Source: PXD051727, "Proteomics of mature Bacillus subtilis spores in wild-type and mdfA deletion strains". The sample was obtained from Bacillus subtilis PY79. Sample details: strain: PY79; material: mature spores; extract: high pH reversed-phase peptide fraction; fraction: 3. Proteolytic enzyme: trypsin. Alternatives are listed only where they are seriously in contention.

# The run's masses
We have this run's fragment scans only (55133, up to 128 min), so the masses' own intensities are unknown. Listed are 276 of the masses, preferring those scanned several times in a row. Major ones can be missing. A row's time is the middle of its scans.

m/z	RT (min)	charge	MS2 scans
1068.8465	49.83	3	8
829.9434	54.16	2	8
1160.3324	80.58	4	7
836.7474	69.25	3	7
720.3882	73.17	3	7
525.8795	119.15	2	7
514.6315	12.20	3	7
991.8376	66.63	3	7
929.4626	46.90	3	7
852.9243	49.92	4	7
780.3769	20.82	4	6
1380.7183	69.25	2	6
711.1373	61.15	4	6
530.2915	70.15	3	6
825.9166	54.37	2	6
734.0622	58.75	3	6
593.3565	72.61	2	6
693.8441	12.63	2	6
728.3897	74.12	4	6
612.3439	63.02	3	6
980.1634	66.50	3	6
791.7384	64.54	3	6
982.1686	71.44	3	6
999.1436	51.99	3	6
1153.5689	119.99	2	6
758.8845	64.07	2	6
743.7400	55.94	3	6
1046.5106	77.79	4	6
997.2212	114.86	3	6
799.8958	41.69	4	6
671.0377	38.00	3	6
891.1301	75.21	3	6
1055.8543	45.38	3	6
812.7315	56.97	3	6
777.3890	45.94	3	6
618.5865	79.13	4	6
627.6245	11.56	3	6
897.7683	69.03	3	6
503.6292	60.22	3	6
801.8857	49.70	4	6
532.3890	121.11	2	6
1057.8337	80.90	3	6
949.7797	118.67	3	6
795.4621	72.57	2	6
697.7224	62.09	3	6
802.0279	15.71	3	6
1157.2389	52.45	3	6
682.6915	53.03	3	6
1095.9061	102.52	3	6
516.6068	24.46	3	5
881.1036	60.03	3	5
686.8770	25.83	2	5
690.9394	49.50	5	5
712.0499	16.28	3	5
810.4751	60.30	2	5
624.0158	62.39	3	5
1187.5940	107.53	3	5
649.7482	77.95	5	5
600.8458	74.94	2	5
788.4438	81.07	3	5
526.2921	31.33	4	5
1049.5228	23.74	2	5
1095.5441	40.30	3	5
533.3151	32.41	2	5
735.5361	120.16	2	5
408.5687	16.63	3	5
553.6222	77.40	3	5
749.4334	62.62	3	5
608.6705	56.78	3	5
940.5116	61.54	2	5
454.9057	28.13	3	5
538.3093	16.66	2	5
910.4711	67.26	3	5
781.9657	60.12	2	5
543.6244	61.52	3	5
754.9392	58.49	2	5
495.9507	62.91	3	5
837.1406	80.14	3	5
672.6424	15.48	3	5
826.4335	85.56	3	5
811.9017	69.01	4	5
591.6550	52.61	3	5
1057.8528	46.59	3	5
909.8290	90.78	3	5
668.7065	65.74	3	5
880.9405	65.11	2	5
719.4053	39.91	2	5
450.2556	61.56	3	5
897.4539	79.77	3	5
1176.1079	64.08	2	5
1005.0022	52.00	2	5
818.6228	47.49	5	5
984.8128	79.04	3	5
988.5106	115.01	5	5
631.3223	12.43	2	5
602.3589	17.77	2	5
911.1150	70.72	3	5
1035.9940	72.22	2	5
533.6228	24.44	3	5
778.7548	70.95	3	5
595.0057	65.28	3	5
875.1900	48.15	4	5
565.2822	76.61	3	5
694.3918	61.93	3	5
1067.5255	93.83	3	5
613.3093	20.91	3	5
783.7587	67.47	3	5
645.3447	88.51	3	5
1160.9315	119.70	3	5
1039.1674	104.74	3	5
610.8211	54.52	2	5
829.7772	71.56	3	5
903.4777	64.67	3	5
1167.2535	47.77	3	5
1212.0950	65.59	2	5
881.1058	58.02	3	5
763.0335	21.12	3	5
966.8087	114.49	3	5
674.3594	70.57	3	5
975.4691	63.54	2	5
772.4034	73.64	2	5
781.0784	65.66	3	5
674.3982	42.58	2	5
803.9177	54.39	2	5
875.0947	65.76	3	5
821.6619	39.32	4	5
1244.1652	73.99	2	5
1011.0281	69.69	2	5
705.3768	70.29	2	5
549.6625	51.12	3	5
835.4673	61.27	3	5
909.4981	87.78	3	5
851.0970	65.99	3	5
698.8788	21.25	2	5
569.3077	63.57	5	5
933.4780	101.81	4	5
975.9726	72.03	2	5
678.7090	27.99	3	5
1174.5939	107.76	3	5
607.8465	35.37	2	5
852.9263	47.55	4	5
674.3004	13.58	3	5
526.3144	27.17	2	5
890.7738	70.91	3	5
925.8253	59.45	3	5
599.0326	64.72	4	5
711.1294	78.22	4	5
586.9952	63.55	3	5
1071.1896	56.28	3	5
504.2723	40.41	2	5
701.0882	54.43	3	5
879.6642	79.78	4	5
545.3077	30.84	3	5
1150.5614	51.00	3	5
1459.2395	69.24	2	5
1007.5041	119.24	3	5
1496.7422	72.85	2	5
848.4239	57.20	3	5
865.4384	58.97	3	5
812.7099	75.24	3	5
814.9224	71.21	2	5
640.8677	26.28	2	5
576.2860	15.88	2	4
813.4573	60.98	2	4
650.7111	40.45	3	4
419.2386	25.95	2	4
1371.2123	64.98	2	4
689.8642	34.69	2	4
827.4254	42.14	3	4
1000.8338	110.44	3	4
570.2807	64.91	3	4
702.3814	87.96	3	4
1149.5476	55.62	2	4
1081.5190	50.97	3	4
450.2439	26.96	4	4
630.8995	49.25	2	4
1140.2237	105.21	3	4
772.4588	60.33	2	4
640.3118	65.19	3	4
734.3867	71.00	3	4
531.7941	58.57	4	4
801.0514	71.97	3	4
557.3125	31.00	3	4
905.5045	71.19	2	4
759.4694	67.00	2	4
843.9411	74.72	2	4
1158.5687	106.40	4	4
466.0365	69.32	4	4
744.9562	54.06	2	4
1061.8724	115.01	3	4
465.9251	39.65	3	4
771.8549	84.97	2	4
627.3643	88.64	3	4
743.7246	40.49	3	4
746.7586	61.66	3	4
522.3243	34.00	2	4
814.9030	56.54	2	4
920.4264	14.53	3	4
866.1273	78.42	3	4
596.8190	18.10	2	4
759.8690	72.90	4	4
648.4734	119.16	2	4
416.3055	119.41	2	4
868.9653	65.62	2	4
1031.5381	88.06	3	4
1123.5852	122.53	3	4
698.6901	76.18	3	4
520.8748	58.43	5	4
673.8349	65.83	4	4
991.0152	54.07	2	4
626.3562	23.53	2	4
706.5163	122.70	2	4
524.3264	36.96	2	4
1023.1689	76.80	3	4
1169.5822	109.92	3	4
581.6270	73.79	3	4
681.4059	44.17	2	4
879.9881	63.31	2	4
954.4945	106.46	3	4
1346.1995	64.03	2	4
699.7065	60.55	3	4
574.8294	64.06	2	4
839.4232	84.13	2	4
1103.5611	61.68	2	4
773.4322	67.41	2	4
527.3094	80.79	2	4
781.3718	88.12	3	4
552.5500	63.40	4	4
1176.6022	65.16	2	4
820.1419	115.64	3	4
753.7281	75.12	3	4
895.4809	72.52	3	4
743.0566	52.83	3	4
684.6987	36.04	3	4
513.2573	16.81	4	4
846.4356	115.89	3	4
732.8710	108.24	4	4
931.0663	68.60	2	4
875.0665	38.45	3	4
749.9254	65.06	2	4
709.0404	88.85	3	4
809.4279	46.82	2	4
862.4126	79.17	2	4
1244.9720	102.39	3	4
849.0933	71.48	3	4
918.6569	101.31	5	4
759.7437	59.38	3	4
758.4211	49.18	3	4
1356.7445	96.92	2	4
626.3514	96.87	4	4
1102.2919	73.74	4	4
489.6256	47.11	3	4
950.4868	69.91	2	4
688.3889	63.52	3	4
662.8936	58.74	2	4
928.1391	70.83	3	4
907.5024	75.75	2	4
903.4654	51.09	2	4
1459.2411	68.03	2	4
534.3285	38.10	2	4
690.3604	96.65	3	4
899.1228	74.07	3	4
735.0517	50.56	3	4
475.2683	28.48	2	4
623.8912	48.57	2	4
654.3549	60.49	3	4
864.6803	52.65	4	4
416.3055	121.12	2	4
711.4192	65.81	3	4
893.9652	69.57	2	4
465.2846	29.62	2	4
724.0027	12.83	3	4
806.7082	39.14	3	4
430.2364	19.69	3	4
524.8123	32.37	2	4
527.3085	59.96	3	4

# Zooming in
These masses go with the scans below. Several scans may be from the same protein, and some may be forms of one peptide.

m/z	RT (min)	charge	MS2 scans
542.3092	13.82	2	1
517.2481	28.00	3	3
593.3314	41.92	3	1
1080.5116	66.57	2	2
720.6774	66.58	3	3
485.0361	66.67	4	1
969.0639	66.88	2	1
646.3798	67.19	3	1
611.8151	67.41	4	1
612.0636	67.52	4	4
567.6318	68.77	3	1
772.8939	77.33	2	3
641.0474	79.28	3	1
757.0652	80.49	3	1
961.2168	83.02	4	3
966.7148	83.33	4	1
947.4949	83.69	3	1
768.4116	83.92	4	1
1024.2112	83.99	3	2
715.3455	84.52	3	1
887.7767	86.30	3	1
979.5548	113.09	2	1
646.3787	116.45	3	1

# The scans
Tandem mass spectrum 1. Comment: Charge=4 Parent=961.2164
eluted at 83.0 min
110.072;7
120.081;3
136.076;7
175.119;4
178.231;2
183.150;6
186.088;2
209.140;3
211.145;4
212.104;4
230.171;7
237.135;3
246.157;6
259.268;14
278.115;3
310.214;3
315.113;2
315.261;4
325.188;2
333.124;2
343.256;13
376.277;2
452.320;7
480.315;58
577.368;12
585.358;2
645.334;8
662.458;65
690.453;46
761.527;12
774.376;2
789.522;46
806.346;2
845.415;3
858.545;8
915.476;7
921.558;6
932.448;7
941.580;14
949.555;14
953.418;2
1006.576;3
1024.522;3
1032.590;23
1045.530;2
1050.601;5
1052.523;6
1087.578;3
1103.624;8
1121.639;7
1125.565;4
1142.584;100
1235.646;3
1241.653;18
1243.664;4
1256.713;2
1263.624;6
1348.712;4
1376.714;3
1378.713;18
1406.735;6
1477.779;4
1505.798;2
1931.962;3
Fragment matches: y1 175.119, y2 246.157, y6 645.334, y7 774.376, y8 845.415, y9 932.448, y10 1045.530, y11 1142.584, y12 1241.653, y13 1378.713, y14 1477.779, b1 343.256, b2 480.315, b3 577.368, b4 690.453, b5 789.522, b6 949.555, b7 1050.601, b8 1121.639, y11-NH3 1125.565, y19-CH4SO 1931.962, b7-H2O 1032.590, b8-H2O 1103.624, a1 315.261, a2 452.320, a4 662.458, a5 761.527, a6 921.558, internal PL-CO 183.150, internal NA 186.088, internal VH-CO 209.140, internal PL 211.145, internal VH 237.135, internal YN 278.115, internal PLV 310.214, internal C(+57.02)TA-H2O 315.113, internal C(+57.02)TA 333.124, Imm-H 110.072, Imm-F 120.081, Imm-Y 136.076, tag ion 230.171
Proposed sequence: (+229.16)-LHPLVC(+57.02)TAYNADFDGDQM(+15.99)AVHVPLSAEAQAEAR
How sure: firm, 99%

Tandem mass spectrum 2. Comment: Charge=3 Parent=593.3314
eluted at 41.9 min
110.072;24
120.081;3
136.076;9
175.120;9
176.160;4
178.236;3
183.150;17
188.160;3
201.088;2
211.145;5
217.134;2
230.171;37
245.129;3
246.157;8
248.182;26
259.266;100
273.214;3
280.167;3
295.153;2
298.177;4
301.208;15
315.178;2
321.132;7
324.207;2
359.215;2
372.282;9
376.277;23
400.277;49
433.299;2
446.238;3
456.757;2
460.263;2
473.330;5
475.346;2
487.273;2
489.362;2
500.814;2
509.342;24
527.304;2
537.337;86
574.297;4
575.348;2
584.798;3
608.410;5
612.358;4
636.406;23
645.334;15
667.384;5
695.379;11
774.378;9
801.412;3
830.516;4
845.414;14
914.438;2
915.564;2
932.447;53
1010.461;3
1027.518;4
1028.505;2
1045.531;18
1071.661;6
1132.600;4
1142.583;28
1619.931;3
Against scan 1, the neutral mass is about 2063.86 Da lighter. Recurring here: that scan's y1, y2, y6, y7, y8, y9, y10 and y11.
Fragment matches: y1 175.120, y2 246.157, y4 446.238, y5 574.297, y6 645.334, y7 774.378, y8 845.414, y9 932.447, y10 1045.531, y11 1142.583, b1 301.208, b2 400.277, b3 537.337, b4 636.406, y9-H2O 914.438, y10-H2O 1027.518, y10-NH3 1028.505, b7-H2O 915.564, a1 273.214, a2 372.282, a3 509.342, a4 608.410, internal PL-CO 183.150, internal AE 201.088, internal PL 211.145, internal PLS-H2O 280.167, internal PLS 298.177, Imm-H 110.072, tag ion 230.171
Proposed sequence: (+229.16)-AVHVPLSAEAQAEAR
How sure: firm, 99%

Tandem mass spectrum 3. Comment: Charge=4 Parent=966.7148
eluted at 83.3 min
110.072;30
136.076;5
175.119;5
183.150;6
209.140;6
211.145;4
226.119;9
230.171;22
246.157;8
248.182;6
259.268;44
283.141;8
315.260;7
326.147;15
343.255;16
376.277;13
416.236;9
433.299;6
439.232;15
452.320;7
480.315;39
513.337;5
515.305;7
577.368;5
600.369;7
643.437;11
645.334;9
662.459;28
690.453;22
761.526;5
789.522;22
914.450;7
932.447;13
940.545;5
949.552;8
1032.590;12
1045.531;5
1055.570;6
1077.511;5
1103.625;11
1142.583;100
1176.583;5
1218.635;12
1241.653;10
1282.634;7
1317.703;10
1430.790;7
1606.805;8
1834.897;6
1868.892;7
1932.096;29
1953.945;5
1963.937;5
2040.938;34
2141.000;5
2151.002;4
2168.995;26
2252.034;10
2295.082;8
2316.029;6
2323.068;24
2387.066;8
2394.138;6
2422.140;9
Compared with scan 1, the neutral mass is about 21.99 Da heavier. The peaks in common include that scan's b6, y1, y2, y6, y9, y10, y11 and y12.
Fragment matches: y1 175.119, y2 246.157, y6 645.334, y9 932.447, y10 1045.531, y11 1142.583, y12 1241.653, b1 343.255, b2 480.315, b3 577.368, b4 690.453, b5 789.522, b6 949.552, b12 1606.805, b14 1868.892, b16 2040.938, b17 2168.995, b18 2316.029, b19 2387.066, b7-H2O 1032.590, b8-H2O 1103.625, b17-H2O 2151.002, b18-CH4SO 2252.034, b19-CH4SO 2323.068, b20-CH4SO 2422.140, a1 315.260, a2 452.320, a4 662.459, a5 761.526, a17 2141.000, internal PL-CO 183.150, internal PL 211.145, Imm-H 110.072, Imm-Y 136.076, tag ion 230.171
Proposed sequence: (+229.16)-LHPLVC(+57.02)TAYNADFDGDQM(+15.99)AVHVPLSAEAQAEAR, carrying a sodium ion in place of a proton (+21.982 Da) at an undetermined site
How sure: good, 90%

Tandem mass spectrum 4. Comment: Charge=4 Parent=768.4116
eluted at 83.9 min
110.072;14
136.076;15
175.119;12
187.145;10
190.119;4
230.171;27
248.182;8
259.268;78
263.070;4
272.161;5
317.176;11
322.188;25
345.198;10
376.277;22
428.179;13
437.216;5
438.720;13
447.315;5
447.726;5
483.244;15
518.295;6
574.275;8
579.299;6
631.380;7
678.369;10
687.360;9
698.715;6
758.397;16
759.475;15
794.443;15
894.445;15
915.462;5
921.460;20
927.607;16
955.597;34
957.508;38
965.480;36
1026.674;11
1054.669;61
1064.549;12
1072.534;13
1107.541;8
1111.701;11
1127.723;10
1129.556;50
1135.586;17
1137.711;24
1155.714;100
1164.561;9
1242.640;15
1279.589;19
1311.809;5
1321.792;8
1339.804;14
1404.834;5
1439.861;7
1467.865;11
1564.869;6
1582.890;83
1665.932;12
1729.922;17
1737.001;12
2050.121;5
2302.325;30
Fragment matches: y1 175.119, y4 518.295, y5 631.380, y6 794.443, y7 957.508, y8 1072.534, y9 1129.556, y10 1242.640, b1 345.198, b3 759.475, b5 955.597, b6 1054.669, b7 1155.714, b9 1339.804, b10 1467.865, b11 1582.890, b12 1729.922, b7-H2O 1137.711, b9-H2O 1321.792, b11-H2O 1564.869, b12-CH4SO 1665.932, b16-CH4SO 2050.121, a5 927.607, a6 1026.674, a7 1127.723, a9 1311.809, a10 1439.861, internal DM(+15.99) 263.070, internal PSQD 428.179, Imm-Y 136.076, tag ion 230.171
Proposed sequence: (+229.16)-DGK(+229.16)PVVTPSQDM(+15.99)VLGN(+0.98)YYLTLER
How sure: firm, 99%

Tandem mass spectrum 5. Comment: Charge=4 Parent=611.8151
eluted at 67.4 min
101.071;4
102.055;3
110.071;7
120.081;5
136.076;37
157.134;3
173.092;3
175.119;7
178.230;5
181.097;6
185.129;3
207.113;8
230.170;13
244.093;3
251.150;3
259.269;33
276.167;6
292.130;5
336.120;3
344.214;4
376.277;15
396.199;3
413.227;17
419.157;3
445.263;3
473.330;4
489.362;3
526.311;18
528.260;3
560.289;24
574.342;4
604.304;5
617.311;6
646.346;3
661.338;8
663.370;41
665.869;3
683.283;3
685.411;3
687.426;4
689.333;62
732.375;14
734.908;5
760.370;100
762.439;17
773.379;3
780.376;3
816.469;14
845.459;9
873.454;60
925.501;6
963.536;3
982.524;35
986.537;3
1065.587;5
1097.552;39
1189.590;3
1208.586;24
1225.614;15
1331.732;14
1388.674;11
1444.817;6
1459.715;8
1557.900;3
Fragment matches: y1 175.119, y2 276.167, y3 413.227, y4 526.311, y5 663.370, y6 762.439, y7 925.501, y8 982.524, b1 344.214, b2 445.263, b3 560.289, b4 689.333, b5 760.370, b6 873.454, b7 986.537, y3-NH3 396.199, y5-NH3 646.346, y10-NH3²⁺ 604.304, a4 661.338, a5 732.375, a6 845.459, internal AL-CO 157.134, internal AL 185.129, internal HL 251.150, internal YQ 292.130, Imm-Q 101.071, Imm-E 102.055, Imm-H 110.071, Imm-Y 136.076, tag ion 230.170
Proposed sequence: (+229.16)-NTDEALLAYQNGYVHLHTR
How sure: good, 90%

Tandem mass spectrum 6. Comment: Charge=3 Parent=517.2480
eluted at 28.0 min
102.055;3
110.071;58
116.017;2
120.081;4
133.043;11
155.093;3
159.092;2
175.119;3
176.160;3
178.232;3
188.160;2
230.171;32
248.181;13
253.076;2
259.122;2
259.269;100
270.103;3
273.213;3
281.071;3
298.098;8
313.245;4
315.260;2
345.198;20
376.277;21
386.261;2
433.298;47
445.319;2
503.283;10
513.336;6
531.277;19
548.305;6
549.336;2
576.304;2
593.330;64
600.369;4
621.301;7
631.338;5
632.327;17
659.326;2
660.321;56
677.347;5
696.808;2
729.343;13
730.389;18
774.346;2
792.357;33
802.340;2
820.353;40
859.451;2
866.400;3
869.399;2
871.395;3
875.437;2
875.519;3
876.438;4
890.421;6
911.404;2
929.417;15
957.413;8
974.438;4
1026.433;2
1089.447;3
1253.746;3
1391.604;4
Fragment matches: y1 376.277, y2 433.298, y3 593.330, y4 730.389, y5 890.421, b1 345.198, b2 531.277, b3 660.321, b4 820.353, b5 957.413, y3-NH3 576.304, b4-H2O 802.340, a2 503.283, a3 632.327, a4 792.357, a5 929.417, internal C(+57.02)H-CO 270.103, internal C(+57.02)H 298.098, Imm-E 102.055, Imm-H 110.071, Imm-C(cam) 133.043, Imm-W 159.092, tag ion 230.171
Proposed sequence: (+229.16)-DWEC(+57.02)HC(+57.02)GK(+229.16)
How sure: firm, 99%

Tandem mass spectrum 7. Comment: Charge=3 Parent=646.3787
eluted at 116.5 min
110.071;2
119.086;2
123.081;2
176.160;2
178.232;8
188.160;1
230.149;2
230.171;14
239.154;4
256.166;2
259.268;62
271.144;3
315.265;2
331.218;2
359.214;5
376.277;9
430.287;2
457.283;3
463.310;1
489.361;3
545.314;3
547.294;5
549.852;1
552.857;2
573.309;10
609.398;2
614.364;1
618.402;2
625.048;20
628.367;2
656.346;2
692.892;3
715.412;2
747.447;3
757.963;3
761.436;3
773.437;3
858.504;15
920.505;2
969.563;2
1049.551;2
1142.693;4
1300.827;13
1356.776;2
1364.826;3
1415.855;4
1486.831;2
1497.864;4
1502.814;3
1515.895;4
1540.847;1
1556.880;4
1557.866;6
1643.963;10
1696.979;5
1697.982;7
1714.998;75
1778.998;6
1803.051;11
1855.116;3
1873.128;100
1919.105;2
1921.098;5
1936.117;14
Fragment matches: y1 376.277, y2 489.361, y3 618.402, y4 747.447, y5²⁺ 552.857, y6²⁺ 609.398, y7 1364.826, b1 359.214, b3 573.309, y7-CH4SO 1300.827, y8-CH4SO 1415.855, b4-CH4SO 656.346, b9-CH4SO 1497.864, a1 331.218, a2 430.287, a3 545.314, precursor-CH4SO³⁺ 625.048, tag ion 230.171
Proposed sequence: (+229.16)-EVDM(+15.99)LK(+229.16)EELK(+229.16)
How sure: good, 90%

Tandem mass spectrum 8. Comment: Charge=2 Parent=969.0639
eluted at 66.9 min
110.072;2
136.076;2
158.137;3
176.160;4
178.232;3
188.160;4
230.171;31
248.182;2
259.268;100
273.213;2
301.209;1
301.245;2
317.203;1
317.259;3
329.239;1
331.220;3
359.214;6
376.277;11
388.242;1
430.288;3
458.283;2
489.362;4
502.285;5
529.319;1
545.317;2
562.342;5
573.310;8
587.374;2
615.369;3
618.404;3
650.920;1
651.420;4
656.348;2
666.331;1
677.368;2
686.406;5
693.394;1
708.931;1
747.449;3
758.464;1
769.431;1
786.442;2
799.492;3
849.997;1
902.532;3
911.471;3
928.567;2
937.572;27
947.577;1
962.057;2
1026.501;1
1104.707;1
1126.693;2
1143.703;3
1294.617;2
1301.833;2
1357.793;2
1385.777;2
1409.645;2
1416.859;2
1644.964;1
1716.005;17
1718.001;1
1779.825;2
The same neutral mass as scan 7, at another charge, but 50 min earlier. Shared peaks include scan 7's b1, b3, y1, y2, y3 and y4.
Fragment matches: y1 376.277, y2 489.362, y3 618.404, y4 747.449, y5 1104.707, b1 359.214, b2 458.283, b3 573.310, b4-CH4SO 656.348, b5-CH4SO 769.431, b6-CH4SO 1126.693, a1 331.220, a2 430.288, a3 545.317, tag ion 230.171
Proposed sequence: (+229.16)-EVDM(+15.99)LK(+229.16)EELK(+229.16)
How sure: good, 90%

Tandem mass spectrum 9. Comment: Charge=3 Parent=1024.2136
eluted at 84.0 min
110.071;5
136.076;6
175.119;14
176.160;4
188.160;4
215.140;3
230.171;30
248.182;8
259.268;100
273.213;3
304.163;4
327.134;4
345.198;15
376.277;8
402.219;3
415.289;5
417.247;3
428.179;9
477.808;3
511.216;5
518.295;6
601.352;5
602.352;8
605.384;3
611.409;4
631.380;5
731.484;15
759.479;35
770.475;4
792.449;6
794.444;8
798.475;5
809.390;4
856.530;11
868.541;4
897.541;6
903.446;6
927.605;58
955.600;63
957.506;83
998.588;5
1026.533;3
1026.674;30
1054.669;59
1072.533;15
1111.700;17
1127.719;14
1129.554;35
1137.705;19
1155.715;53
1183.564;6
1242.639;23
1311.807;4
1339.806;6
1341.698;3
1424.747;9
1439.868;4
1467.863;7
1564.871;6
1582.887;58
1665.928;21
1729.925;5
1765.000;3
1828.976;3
The same neutral mass as scan 4, in a different charge state and at about the same time. The peaks in common include that scan's y1, y4, y5, y6, y7, y8, y9 and y10.
Fragment matches: y1 175.119, y2 304.163, y3 417.247, y4 518.295, y5 631.380, y6 794.444, y7 957.506, y8 1072.533, y9 1129.554, y10 1242.639, y11 1341.698, b1 345.198, b2 402.219, b3 759.479, b4 856.530, b5 955.600, b6 1054.669, b7 1155.715, b9 1339.806, b10 1467.863, b11 1582.887, b12 1729.925, y12-CH4SO 1424.747, b7-H2O 1137.705, b11-H2O 1564.871, b12-CH4SO 1665.928, b13-CH4SO 1765.000, a3 731.484, a5 927.605, a6 1026.674, a7 1127.719, a9 1311.807, a10 1439.868, internal LT 215.140, internal YY 327.134, internal GK(+229.16) 415.289, internal PSQD 428.179, internal GK(+229.16)PV 611.409, Imm-Y 136.076, tag ion 230.171
Proposed sequence: (+229.16)-DGK(+229.16)PVVTPSQDM(+15.99)VLGN(+0.98)YYLTLER
How sure: firm, 99%

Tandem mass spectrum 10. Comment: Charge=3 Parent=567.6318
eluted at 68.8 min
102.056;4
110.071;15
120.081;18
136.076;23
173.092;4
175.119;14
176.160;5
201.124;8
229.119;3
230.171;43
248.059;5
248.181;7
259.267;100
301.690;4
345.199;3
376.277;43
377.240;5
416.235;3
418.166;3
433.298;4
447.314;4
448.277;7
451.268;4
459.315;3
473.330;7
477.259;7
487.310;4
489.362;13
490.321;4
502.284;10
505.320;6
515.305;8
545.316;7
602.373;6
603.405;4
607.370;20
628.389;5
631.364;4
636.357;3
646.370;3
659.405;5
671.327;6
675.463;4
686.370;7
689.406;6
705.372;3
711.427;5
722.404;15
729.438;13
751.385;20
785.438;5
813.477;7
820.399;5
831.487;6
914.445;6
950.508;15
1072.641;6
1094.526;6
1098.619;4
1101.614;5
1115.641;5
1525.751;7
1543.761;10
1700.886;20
Fragment matches: y1 175.119, y4 607.370, y7 950.508, b1 377.240, b2 448.277, b4 636.357, b5 751.385, b8 1094.526, y3-NH3 477.259, y5-NH3 705.372, y6-NH3 820.399, precursor 1700.886, Imm-F 120.081, Imm-Y 136.076, tag ion 230.171
Proposed sequence: (+229.16)-FATSDLN(+0.98)DLYRR
How sure: firm, 99%

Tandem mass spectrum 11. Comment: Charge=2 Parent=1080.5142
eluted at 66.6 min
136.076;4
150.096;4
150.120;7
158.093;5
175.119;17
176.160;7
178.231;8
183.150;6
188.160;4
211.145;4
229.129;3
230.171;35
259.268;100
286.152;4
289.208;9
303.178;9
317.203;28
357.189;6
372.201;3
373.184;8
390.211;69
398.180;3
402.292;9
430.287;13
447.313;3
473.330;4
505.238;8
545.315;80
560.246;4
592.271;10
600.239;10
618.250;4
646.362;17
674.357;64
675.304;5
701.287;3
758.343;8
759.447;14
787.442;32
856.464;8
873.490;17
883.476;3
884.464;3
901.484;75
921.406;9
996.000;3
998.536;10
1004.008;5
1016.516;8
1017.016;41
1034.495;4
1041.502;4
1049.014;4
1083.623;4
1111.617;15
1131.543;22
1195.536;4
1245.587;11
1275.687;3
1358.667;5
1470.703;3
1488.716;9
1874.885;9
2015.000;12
Fragment matches: y1 175.119, y3 303.178, y4 390.211, y5 505.238, y6 592.271, b1 317.203, b2 430.287, b3 545.315, b4 674.357, b5 787.442, b6 901.484, b7 998.536, b8 1111.617, y1-NH3 158.093, y2-NH3 229.129, y3-NH3 286.152, y4-H2O 372.201, y4-NH3 373.184, y7-CH4SO 675.304, y11-CH4SO 1195.536, b6-H2O 883.476, b6-NH3 884.464, a1 289.208, a2 402.292, a4 646.362, a5 759.447, a6 873.490, a8 1083.623, internal PI-CO 183.150, internal PI 211.145, Imm-Y 136.076, tag ion 230.171
Proposed sequence: (+229.16)-SLDELNPIYM(+15.99)M(+15.99)SDSGAR
How sure: firm, 99%

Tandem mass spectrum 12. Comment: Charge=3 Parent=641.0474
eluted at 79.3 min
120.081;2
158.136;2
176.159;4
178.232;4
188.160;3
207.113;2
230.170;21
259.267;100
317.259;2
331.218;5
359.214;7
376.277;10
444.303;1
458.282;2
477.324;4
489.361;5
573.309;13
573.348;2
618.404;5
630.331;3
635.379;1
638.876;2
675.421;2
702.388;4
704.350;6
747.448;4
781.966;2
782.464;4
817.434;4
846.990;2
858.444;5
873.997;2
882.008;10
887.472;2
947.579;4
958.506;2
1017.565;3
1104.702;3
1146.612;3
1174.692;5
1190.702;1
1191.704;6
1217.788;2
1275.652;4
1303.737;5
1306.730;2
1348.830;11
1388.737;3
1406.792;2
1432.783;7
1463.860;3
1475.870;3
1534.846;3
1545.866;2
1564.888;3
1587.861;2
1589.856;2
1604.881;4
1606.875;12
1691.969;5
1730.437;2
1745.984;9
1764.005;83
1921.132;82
Relative to scan 8, the neutral mass is about 15.99 Da lighter. Shared peaks include scan 8's b1, b2, b3, y1, y2, y3, y4 and y5.
Fragment matches: y1 376.277, y2 489.361, y3 618.404, y4 747.448, y5 1104.702, y6 1217.788, y7 1348.830, y8 1463.860, y9²⁺ 781.966, b1 359.214, b2 458.282, b3 573.309, b4 704.350, b5 817.434, b6 1174.692, b7 1303.737, b8 1432.783, b9 1545.866, a1 331.218, precursor-NH3³⁺ 635.379, precursor 1921.132, tag ion 230.170
Proposed sequence: (+229.16)-EVDMLK(+229.16)EELK(+229.16)
How sure: firm, 99%

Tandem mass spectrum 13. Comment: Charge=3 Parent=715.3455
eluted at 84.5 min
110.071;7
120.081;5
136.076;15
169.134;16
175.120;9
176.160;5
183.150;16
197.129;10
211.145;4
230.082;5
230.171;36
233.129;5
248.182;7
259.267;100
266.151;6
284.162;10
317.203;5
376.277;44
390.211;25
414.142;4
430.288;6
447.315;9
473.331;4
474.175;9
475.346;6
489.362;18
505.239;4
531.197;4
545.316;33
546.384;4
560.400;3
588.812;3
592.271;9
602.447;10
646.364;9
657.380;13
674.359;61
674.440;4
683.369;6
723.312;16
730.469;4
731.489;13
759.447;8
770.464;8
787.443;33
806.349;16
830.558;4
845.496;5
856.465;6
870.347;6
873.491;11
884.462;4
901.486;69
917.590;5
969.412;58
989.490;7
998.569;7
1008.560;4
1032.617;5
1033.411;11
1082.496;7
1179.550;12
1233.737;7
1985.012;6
Relative to scan 11, the neutral mass is about 16.00 Da lighter. Recurring here: scan 11's b3, b4, b5, b6, y1, y4, y5 and y6.
Fragment matches: y1 175.120, y4 390.211, y5 505.239, y6 592.271, y7 723.312, y8 870.347, y9 1033.411, b1 317.203, b2 430.288, b3 545.316, b4 674.359, b5 787.443, b6 901.486, y8-CH4SO 806.349, y9-CH4SO 969.412, y10-CH4SO 1082.496, y11-CH4SO 1179.550, b6-NH3 884.462, a4 646.364, a5 759.447, a6 873.491, Imm-Y 136.076, tag ion 230.171
Proposed sequence: (+229.16)-SLDELNPIYM(+15.99)MSDSGAR
How sure: firm, 98%

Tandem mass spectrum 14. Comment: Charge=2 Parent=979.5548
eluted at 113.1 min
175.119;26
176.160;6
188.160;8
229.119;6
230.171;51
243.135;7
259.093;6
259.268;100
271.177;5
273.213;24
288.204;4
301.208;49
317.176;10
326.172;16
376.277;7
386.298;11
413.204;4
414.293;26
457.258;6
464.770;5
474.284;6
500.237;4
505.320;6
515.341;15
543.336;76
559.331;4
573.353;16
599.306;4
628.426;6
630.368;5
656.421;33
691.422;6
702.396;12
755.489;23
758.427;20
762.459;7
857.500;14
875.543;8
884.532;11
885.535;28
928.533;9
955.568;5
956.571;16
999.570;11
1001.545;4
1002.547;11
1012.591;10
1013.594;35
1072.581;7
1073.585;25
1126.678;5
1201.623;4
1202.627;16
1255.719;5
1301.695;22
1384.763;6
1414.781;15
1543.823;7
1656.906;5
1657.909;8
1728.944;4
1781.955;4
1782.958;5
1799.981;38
Fragment matches: y1 175.119, y2 288.204, y3 474.284, y4 573.353, y5 702.396, y8 1001.545, y9 1072.581, y10 1201.623, b1 301.208, b2 414.293, b3 543.336, b4 656.421, b5 755.489, b6 884.532, b7 955.568, b8 1012.591, y2-NH3 271.177, y3-NH3 457.258, a1 273.213, a2 386.298, a3 515.341, a4 628.426, tag ion 230.171, b6 13C 885.535, b7 13C 956.571, y8 13C 1002.547, b8 13C 1013.594, y9 13C 1073.585, y10 13C 1202.627
Proposed sequence: (+229.16)-ALEIVEAGIEEVWIR as its M+2 isotope
How sure: firm, 99%

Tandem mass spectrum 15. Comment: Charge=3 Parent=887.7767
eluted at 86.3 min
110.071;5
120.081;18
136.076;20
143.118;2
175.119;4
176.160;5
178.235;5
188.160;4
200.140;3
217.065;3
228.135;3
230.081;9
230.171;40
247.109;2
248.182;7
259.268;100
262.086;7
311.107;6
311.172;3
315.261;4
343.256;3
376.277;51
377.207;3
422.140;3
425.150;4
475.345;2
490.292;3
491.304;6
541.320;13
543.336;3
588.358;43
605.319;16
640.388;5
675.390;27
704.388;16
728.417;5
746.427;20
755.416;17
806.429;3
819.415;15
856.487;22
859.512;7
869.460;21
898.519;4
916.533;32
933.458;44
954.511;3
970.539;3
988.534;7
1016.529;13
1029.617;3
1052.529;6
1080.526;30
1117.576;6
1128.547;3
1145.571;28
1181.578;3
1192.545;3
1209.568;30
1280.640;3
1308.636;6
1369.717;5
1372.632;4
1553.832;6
Fragment matches: y1 376.277, y2 491.304, y3 588.358, y4 675.390, y5 746.427, y6 859.512, y7 916.533, y8 1029.617, b1 377.207, b2 490.292, b3 605.319, b4 704.388, y5-H2O 728.417, y7-H2O 898.519, b3-CH4SO 541.320, b4-CH4SO 640.388, internal YM(+15.99)N 425.150, Imm-F 120.081, Imm-Y 136.076, tag ion 230.171
Proposed sequence: (+229.16)-M(+15.99)LDVNNFEYM(+15.99)NIGLASPDK(+229.16)
How sure: good, 90%

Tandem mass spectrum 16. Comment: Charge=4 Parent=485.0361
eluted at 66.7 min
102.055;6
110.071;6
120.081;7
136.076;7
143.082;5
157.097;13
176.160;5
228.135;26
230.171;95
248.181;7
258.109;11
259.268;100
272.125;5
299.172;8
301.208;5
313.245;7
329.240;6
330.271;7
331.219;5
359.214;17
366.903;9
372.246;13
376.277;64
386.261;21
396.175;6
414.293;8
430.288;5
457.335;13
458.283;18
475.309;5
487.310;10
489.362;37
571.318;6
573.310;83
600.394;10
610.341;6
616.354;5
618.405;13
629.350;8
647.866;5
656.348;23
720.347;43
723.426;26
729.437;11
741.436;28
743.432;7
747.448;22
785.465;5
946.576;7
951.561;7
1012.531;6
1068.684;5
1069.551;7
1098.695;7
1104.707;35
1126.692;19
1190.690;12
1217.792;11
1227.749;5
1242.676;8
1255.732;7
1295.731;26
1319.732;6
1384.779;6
The same neutral mass as scan 7, at another charge, but 50 min earlier. The peaks in common include that scan's b1, b3, y1, y2, y3 and y4.
Fragment matches: y1 376.277, y2 489.362, y3 618.405, y4 747.448, y5 1104.707, y6 1217.792, b1 359.214, b2 458.283, b3 573.310, b4 720.347, b6 1190.690, b7 1319.732, y3-H2O 600.394, y4-H2O 729.437, b4-CH4SO 656.348, b6-CH4SO 1126.692, b7-CH4SO 1255.732, b8-CH4SO 1384.779, a1 331.219, a2 430.288, internal K(+229.16)EE 616.354, Imm-E 102.055, tag ion 230.171
Proposed sequence: (+229.16)-EVDM(+15.99)LK(+229.16)EELK(+229.16)
How sure: firm, 99%

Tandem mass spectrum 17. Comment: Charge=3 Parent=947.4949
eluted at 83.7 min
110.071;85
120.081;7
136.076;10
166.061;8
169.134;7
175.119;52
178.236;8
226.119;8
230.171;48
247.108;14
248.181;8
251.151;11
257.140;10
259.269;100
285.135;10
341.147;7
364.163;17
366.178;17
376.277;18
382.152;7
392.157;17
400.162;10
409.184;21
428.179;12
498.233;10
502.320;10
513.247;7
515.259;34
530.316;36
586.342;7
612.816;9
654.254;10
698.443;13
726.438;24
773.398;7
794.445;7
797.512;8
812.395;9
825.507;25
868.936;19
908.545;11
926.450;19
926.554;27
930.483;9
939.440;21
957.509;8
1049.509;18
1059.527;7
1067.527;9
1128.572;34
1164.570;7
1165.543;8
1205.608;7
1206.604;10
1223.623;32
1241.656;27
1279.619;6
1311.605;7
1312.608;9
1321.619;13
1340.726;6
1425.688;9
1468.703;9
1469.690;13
Relative to scan 4, this peptide measures about 230.15 Da lighter. Shared peaks include that scan's y1, y6 and y7.
Fragment matches: y1 175.119, y6 794.445, y7 957.509, y9 1128.572, y10 1241.656, y11 1340.726, b3 530.316, b5 726.438, b6 825.507, b7 926.554, y10-NH3²⁺ 612.816, y18-NH3²⁺ 1049.509, b7-H2O 908.545, a3 502.320, a5 698.443, a6 797.512, internal PSQD 428.179, Imm-Y 136.076, tag ion 230.171
Proposed sequence: DGK(+229.16)PVVTPSQDM(+15.99)VLGNYYLTLER
How sure: good, 90%

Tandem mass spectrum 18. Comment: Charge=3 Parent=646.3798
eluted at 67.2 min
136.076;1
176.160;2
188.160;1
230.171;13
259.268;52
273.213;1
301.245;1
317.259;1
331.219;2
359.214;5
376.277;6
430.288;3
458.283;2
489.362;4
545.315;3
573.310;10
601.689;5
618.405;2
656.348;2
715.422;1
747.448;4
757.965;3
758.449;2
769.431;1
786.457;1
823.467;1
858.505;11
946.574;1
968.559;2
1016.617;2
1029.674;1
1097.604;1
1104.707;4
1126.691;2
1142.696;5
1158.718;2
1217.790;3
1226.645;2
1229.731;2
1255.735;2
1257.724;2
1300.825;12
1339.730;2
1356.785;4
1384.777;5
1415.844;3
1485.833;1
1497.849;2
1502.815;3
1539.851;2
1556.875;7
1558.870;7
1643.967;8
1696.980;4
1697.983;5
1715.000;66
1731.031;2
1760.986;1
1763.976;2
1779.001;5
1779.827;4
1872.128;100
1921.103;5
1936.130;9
The same neutral mass as scan 16, in a different charge state. Shared peaks include that scan's b2, b3, y1, y2, y3, y4, y5 and y6.
Fragment matches: y1 376.277, y2 489.362, y3 618.405, y4 747.448, y5 1104.707, y6 1217.790, b1 359.214, b2 458.283, b3 573.310, y7-CH4SO 1300.825, b4-CH4SO 656.348, b5-CH4SO 769.431, b6-CH4SO 1126.691, b7-CH4SO 1255.735, b8-CH4SO 1384.777, a1 331.219, a2 430.288, a3 545.315, tag ion 230.171
Proposed sequence: (+229.16)-EVDM(+15.99)LK(+229.16)EELK(+229.16)
How sure: good, 90%

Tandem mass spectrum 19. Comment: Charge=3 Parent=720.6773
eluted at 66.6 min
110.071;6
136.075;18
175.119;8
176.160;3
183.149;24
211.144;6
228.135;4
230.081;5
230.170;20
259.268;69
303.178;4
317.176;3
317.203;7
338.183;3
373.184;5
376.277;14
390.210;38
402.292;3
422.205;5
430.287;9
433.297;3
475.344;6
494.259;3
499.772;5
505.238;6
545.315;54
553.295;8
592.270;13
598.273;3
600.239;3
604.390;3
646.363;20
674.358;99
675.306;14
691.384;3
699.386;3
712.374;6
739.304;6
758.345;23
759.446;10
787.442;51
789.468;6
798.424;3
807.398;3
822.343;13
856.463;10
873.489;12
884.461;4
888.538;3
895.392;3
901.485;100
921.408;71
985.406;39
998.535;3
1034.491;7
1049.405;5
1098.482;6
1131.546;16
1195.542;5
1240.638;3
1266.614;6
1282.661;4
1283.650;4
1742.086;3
The same neutral mass as scan 11, in a different charge state and at about the same time. The peaks in common include scan 11's b5, b6, b7, y1, y3, y4, y5 and y6.
Fragment matches: y1 175.119, y3 303.178, y4 390.210, y5 505.238, y6 592.270, y7 739.304, y9 1049.405, b1 317.203, b2 430.287, b3 545.315, b4 674.358, b5 787.442, b6 901.485, b7 998.535, y4-NH3 373.184, y7-CH4SO 675.306, y8-CH4SO 822.343, y9-CH4SO 985.406, y11-CH4SO 1195.542, b6-NH3 884.461, a2 402.292, a4 646.363, a5 759.446, a6 873.489, internal PI-CO 183.149, internal PI 211.144, internal LN 228.135, Imm-Y 136.075, tag ion 230.170
Proposed sequence: (+229.16)-SLDELNPIYM(+15.99)M(+15.99)SDSGAR
How sure: firm, 99%

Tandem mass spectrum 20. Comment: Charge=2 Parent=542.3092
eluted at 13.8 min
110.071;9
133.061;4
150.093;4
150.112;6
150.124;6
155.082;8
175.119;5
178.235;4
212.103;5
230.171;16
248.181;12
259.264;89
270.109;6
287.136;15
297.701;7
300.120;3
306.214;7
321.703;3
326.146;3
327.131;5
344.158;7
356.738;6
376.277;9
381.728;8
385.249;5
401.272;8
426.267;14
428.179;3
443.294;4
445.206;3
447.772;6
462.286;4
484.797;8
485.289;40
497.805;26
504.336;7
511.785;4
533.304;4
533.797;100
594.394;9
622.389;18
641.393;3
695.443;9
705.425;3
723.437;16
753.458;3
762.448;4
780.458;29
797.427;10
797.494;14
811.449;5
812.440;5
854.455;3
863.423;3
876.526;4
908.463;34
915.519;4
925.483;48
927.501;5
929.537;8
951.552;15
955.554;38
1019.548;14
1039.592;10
Fragment matches: y1 133.061, y3 287.136, y4 344.158, y5 445.206, y8 797.427, b2 443.294, b7²⁺ 447.772, b8 951.552, y3-NH3 270.109, y4-H2O 326.146, y4-NH3 327.131, y5-NH3 428.179, b2-NH3 426.267, b4-NH3 622.389, b5-NH3 723.437, b6-NH3 780.458, b7-H2O 876.526, precursor-H2O²⁺ 533.304, precursor-NH3²⁺ 533.797, internal GPG 212.103, tag ion 230.171
Proposed sequence: (+229.16)-GRPVTGPGN
How sure: firm, 99%

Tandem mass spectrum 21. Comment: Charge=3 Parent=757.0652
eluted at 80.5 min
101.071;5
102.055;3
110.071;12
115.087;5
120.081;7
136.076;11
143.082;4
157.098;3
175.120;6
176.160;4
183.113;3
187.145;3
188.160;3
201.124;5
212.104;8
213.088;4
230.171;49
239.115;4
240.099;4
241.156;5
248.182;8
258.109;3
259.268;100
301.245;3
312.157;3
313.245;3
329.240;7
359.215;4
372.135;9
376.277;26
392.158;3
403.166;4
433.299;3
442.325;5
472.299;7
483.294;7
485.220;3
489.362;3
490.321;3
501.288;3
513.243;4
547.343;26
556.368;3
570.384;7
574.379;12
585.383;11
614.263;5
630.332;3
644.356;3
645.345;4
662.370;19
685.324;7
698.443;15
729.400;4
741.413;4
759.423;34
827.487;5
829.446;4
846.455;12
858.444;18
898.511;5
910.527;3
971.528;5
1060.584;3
Fragment matches: y1 376.277, y3 574.379, b1 359.215, b2 472.299, b3 585.383, b6 898.511, y3-H2O 556.368, Imm-E 102.055, Imm-F 120.081, Imm-Y 136.076, tag ion 230.171
Proposed sequence: (+229.16)-EILPESFPYM(+15.99)NEPTK(+229.16)
How sure: tentative, 50%

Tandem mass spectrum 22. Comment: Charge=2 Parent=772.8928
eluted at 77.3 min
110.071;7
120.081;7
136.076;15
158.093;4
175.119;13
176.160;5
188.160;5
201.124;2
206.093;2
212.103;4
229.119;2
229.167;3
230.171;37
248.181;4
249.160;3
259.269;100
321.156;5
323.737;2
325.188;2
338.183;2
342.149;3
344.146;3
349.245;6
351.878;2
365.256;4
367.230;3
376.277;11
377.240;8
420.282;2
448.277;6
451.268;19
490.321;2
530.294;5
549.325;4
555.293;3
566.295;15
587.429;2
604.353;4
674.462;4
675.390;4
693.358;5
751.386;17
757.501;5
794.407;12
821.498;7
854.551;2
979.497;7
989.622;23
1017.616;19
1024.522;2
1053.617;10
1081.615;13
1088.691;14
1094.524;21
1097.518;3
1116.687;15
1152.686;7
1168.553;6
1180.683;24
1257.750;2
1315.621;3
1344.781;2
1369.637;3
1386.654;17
Relative to scan 10, the neutral mass is about 156.10 Da lighter. Recurring here: that scan's b1, b2, b5, b8 and y1. Moved by the same mass: that scan's y4 to 451.268 (y3 here), y7 to 794.407 (y6 here).
Fragment matches: y1 175.119, y2 338.183, y3 451.268, y4 566.295, y6 794.407, y9 1097.518, y10 1168.553, b1 377.240, b2 448.277, b3 549.325, b5 751.386, b7 979.497, b8 1094.524, y1-NH3 158.093, y2-NH3 321.156, a1 349.245, a2 420.282, internal DLN(+0.98) 344.146, Imm-F 120.081, Imm-Y 136.076, tag ion 230.171
Proposed sequence: (+229.16)-FATSDLN(+0.98)DLYR
How sure: firm, 99%

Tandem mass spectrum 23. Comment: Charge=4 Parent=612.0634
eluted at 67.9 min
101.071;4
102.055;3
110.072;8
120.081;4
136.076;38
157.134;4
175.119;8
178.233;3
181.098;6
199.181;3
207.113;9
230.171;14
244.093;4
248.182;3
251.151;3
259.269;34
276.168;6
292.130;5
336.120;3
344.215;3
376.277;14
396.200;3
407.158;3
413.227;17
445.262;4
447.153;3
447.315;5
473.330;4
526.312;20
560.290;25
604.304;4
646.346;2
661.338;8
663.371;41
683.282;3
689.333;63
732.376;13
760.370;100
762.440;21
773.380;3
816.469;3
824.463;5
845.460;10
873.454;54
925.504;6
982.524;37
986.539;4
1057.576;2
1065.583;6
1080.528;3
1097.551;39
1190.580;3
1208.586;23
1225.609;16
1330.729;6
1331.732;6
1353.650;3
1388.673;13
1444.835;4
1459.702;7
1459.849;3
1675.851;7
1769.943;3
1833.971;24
Against scan 5, this peptide measures about 0.99 Da heavier. The peaks in common include scan 5's y1, y2, y3, y4, y5, y6, y7 and y8.
Fragment matches: y1 175.119, y2 276.168, y3 413.227, y4 526.312, y5 663.371, y6 762.440, y7 925.504, y8 982.524, y9 1097.551, y10 1225.609, y11 1388.673, y12 1459.702, b1 344.215, b2 445.262, b3 560.290, b4 689.333, b5 760.370, b6 873.454, b7 986.539, b8 1057.576, y3-NH3 396.200, y5-NH3 646.346, y9-NH3 1080.528, y10-NH3 1208.586, y10-H2O²⁺ 604.304, a4 661.338, a5 732.376, a6 845.460, internal QN(+0.98) 244.093, internal HL 251.151, internal YQ 292.130, internal N(+0.98)GY 336.120, internal YQN(+0.98) 407.158, Imm-Q 101.071, Imm-E 102.055, Imm-H 110.072, Imm-Y 136.076, tag ion 230.171
Proposed sequence: (+229.16)-NTDEALLAYQN(+0.98)GYVHLHTR
How sure: firm, 99%

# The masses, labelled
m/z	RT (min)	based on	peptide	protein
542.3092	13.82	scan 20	(+229.16)-GRPVTGPGN	rpoC
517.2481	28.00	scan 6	(+229.16)-DWEC(+57.02)HC(+57.02)GK(+229.16)	rpoC
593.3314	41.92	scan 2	(+229.16)-AVHVPLSAEAQAEAR	rpoC
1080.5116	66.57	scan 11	(+229.16)-SLDELNPIYM(+15.99)M(+15.99)SDSGAR	rpoC
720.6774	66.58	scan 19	(+229.16)-SLDELNPIYM(+15.99)M(+15.99)SDSGAR	rpoC
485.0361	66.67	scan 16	(+229.16)-EVDM(+15.99)LK(+229.16)EELK(+229.16)	rpoC
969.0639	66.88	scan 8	(+229.16)-EVDM(+15.99)LK(+229.16)EELK(+229.16)	rpoC
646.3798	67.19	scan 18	(+229.16)-EVDM(+15.99)LK(+229.16)EELK(+229.16)	rpoC
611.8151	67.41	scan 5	(+229.16)-NTDEALLAYQNGYVHLHTR	rpoC
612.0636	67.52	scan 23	(+229.16)-NTDEALLAYQN(+0.98)GYVHLHTR	rpoC
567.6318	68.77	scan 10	(+229.16)-FATSDLN(+0.98)DLYRR	rpoC
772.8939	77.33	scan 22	(+229.16)-FATSDLN(+0.98)DLYR	rpoC
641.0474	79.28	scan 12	(+229.16)-EVDMLK(+229.16)EELK(+229.16)	rpoC
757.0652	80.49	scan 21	(+229.16)-EILPESFPYM(+15.99)NEPTK(+229.16) (uncertain)	rpoC, if the peptide is right
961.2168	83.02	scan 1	(+229.16)-LHPLVC(+57.02)TAYNADFDGDQM(+15.99)AVHVPLSAEAQAEAR	rpoC
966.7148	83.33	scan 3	(+229.16)-LHPLVC(+57.02)TAYNADFDGDQM(+15.99)AVHVPLSAEAQAEAR + a sodium ion in place of a proton (+21.982 Da) (site open)	rpoC
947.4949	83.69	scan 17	DGK(+229.16)PVVTPSQDM(+15.99)VLGNYYLTLER	rpoC
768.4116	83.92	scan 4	(+229.16)-DGK(+229.16)PVVTPSQDM(+15.99)VLGN(+0.98)YYLTLER	rpoC
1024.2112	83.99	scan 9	(+229.16)-DGK(+229.16)PVVTPSQDM(+15.99)VLGN(+0.98)YYLTLER	rpoC
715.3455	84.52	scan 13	(+229.16)-SLDELNPIYM(+15.99)MSDSGAR	rpoC
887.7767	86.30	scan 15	(+229.16)-M(+15.99)LDVNNFEYM(+15.99)NIGLASPDK(+229.16)	rpoC
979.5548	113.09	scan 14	(+229.16)-ALEIVEAGIEEVWIR as its M+2 isotope	rpoC
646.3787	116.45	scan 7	(+229.16)-EVDM(+15.99)LK(+229.16)EELK(+229.16)	rpoC

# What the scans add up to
- Scans 1, 2, 3, 4, 5, 6, 7, 8, 9, 10, 11, 12, 13, 14, 15, 16, 17, 18, 19, 20, 22 and 23: 12 peptides of DNA-directed RNA polymerase subunit beta' (rpoC, P37871). These scans cover residues 1-19, 57-64, 187-196, 249-260, 302-310, 438-470, 484-506, 518-536, 719-735 and 873-887 of its 1199 residues. Scan 21 may belong here too.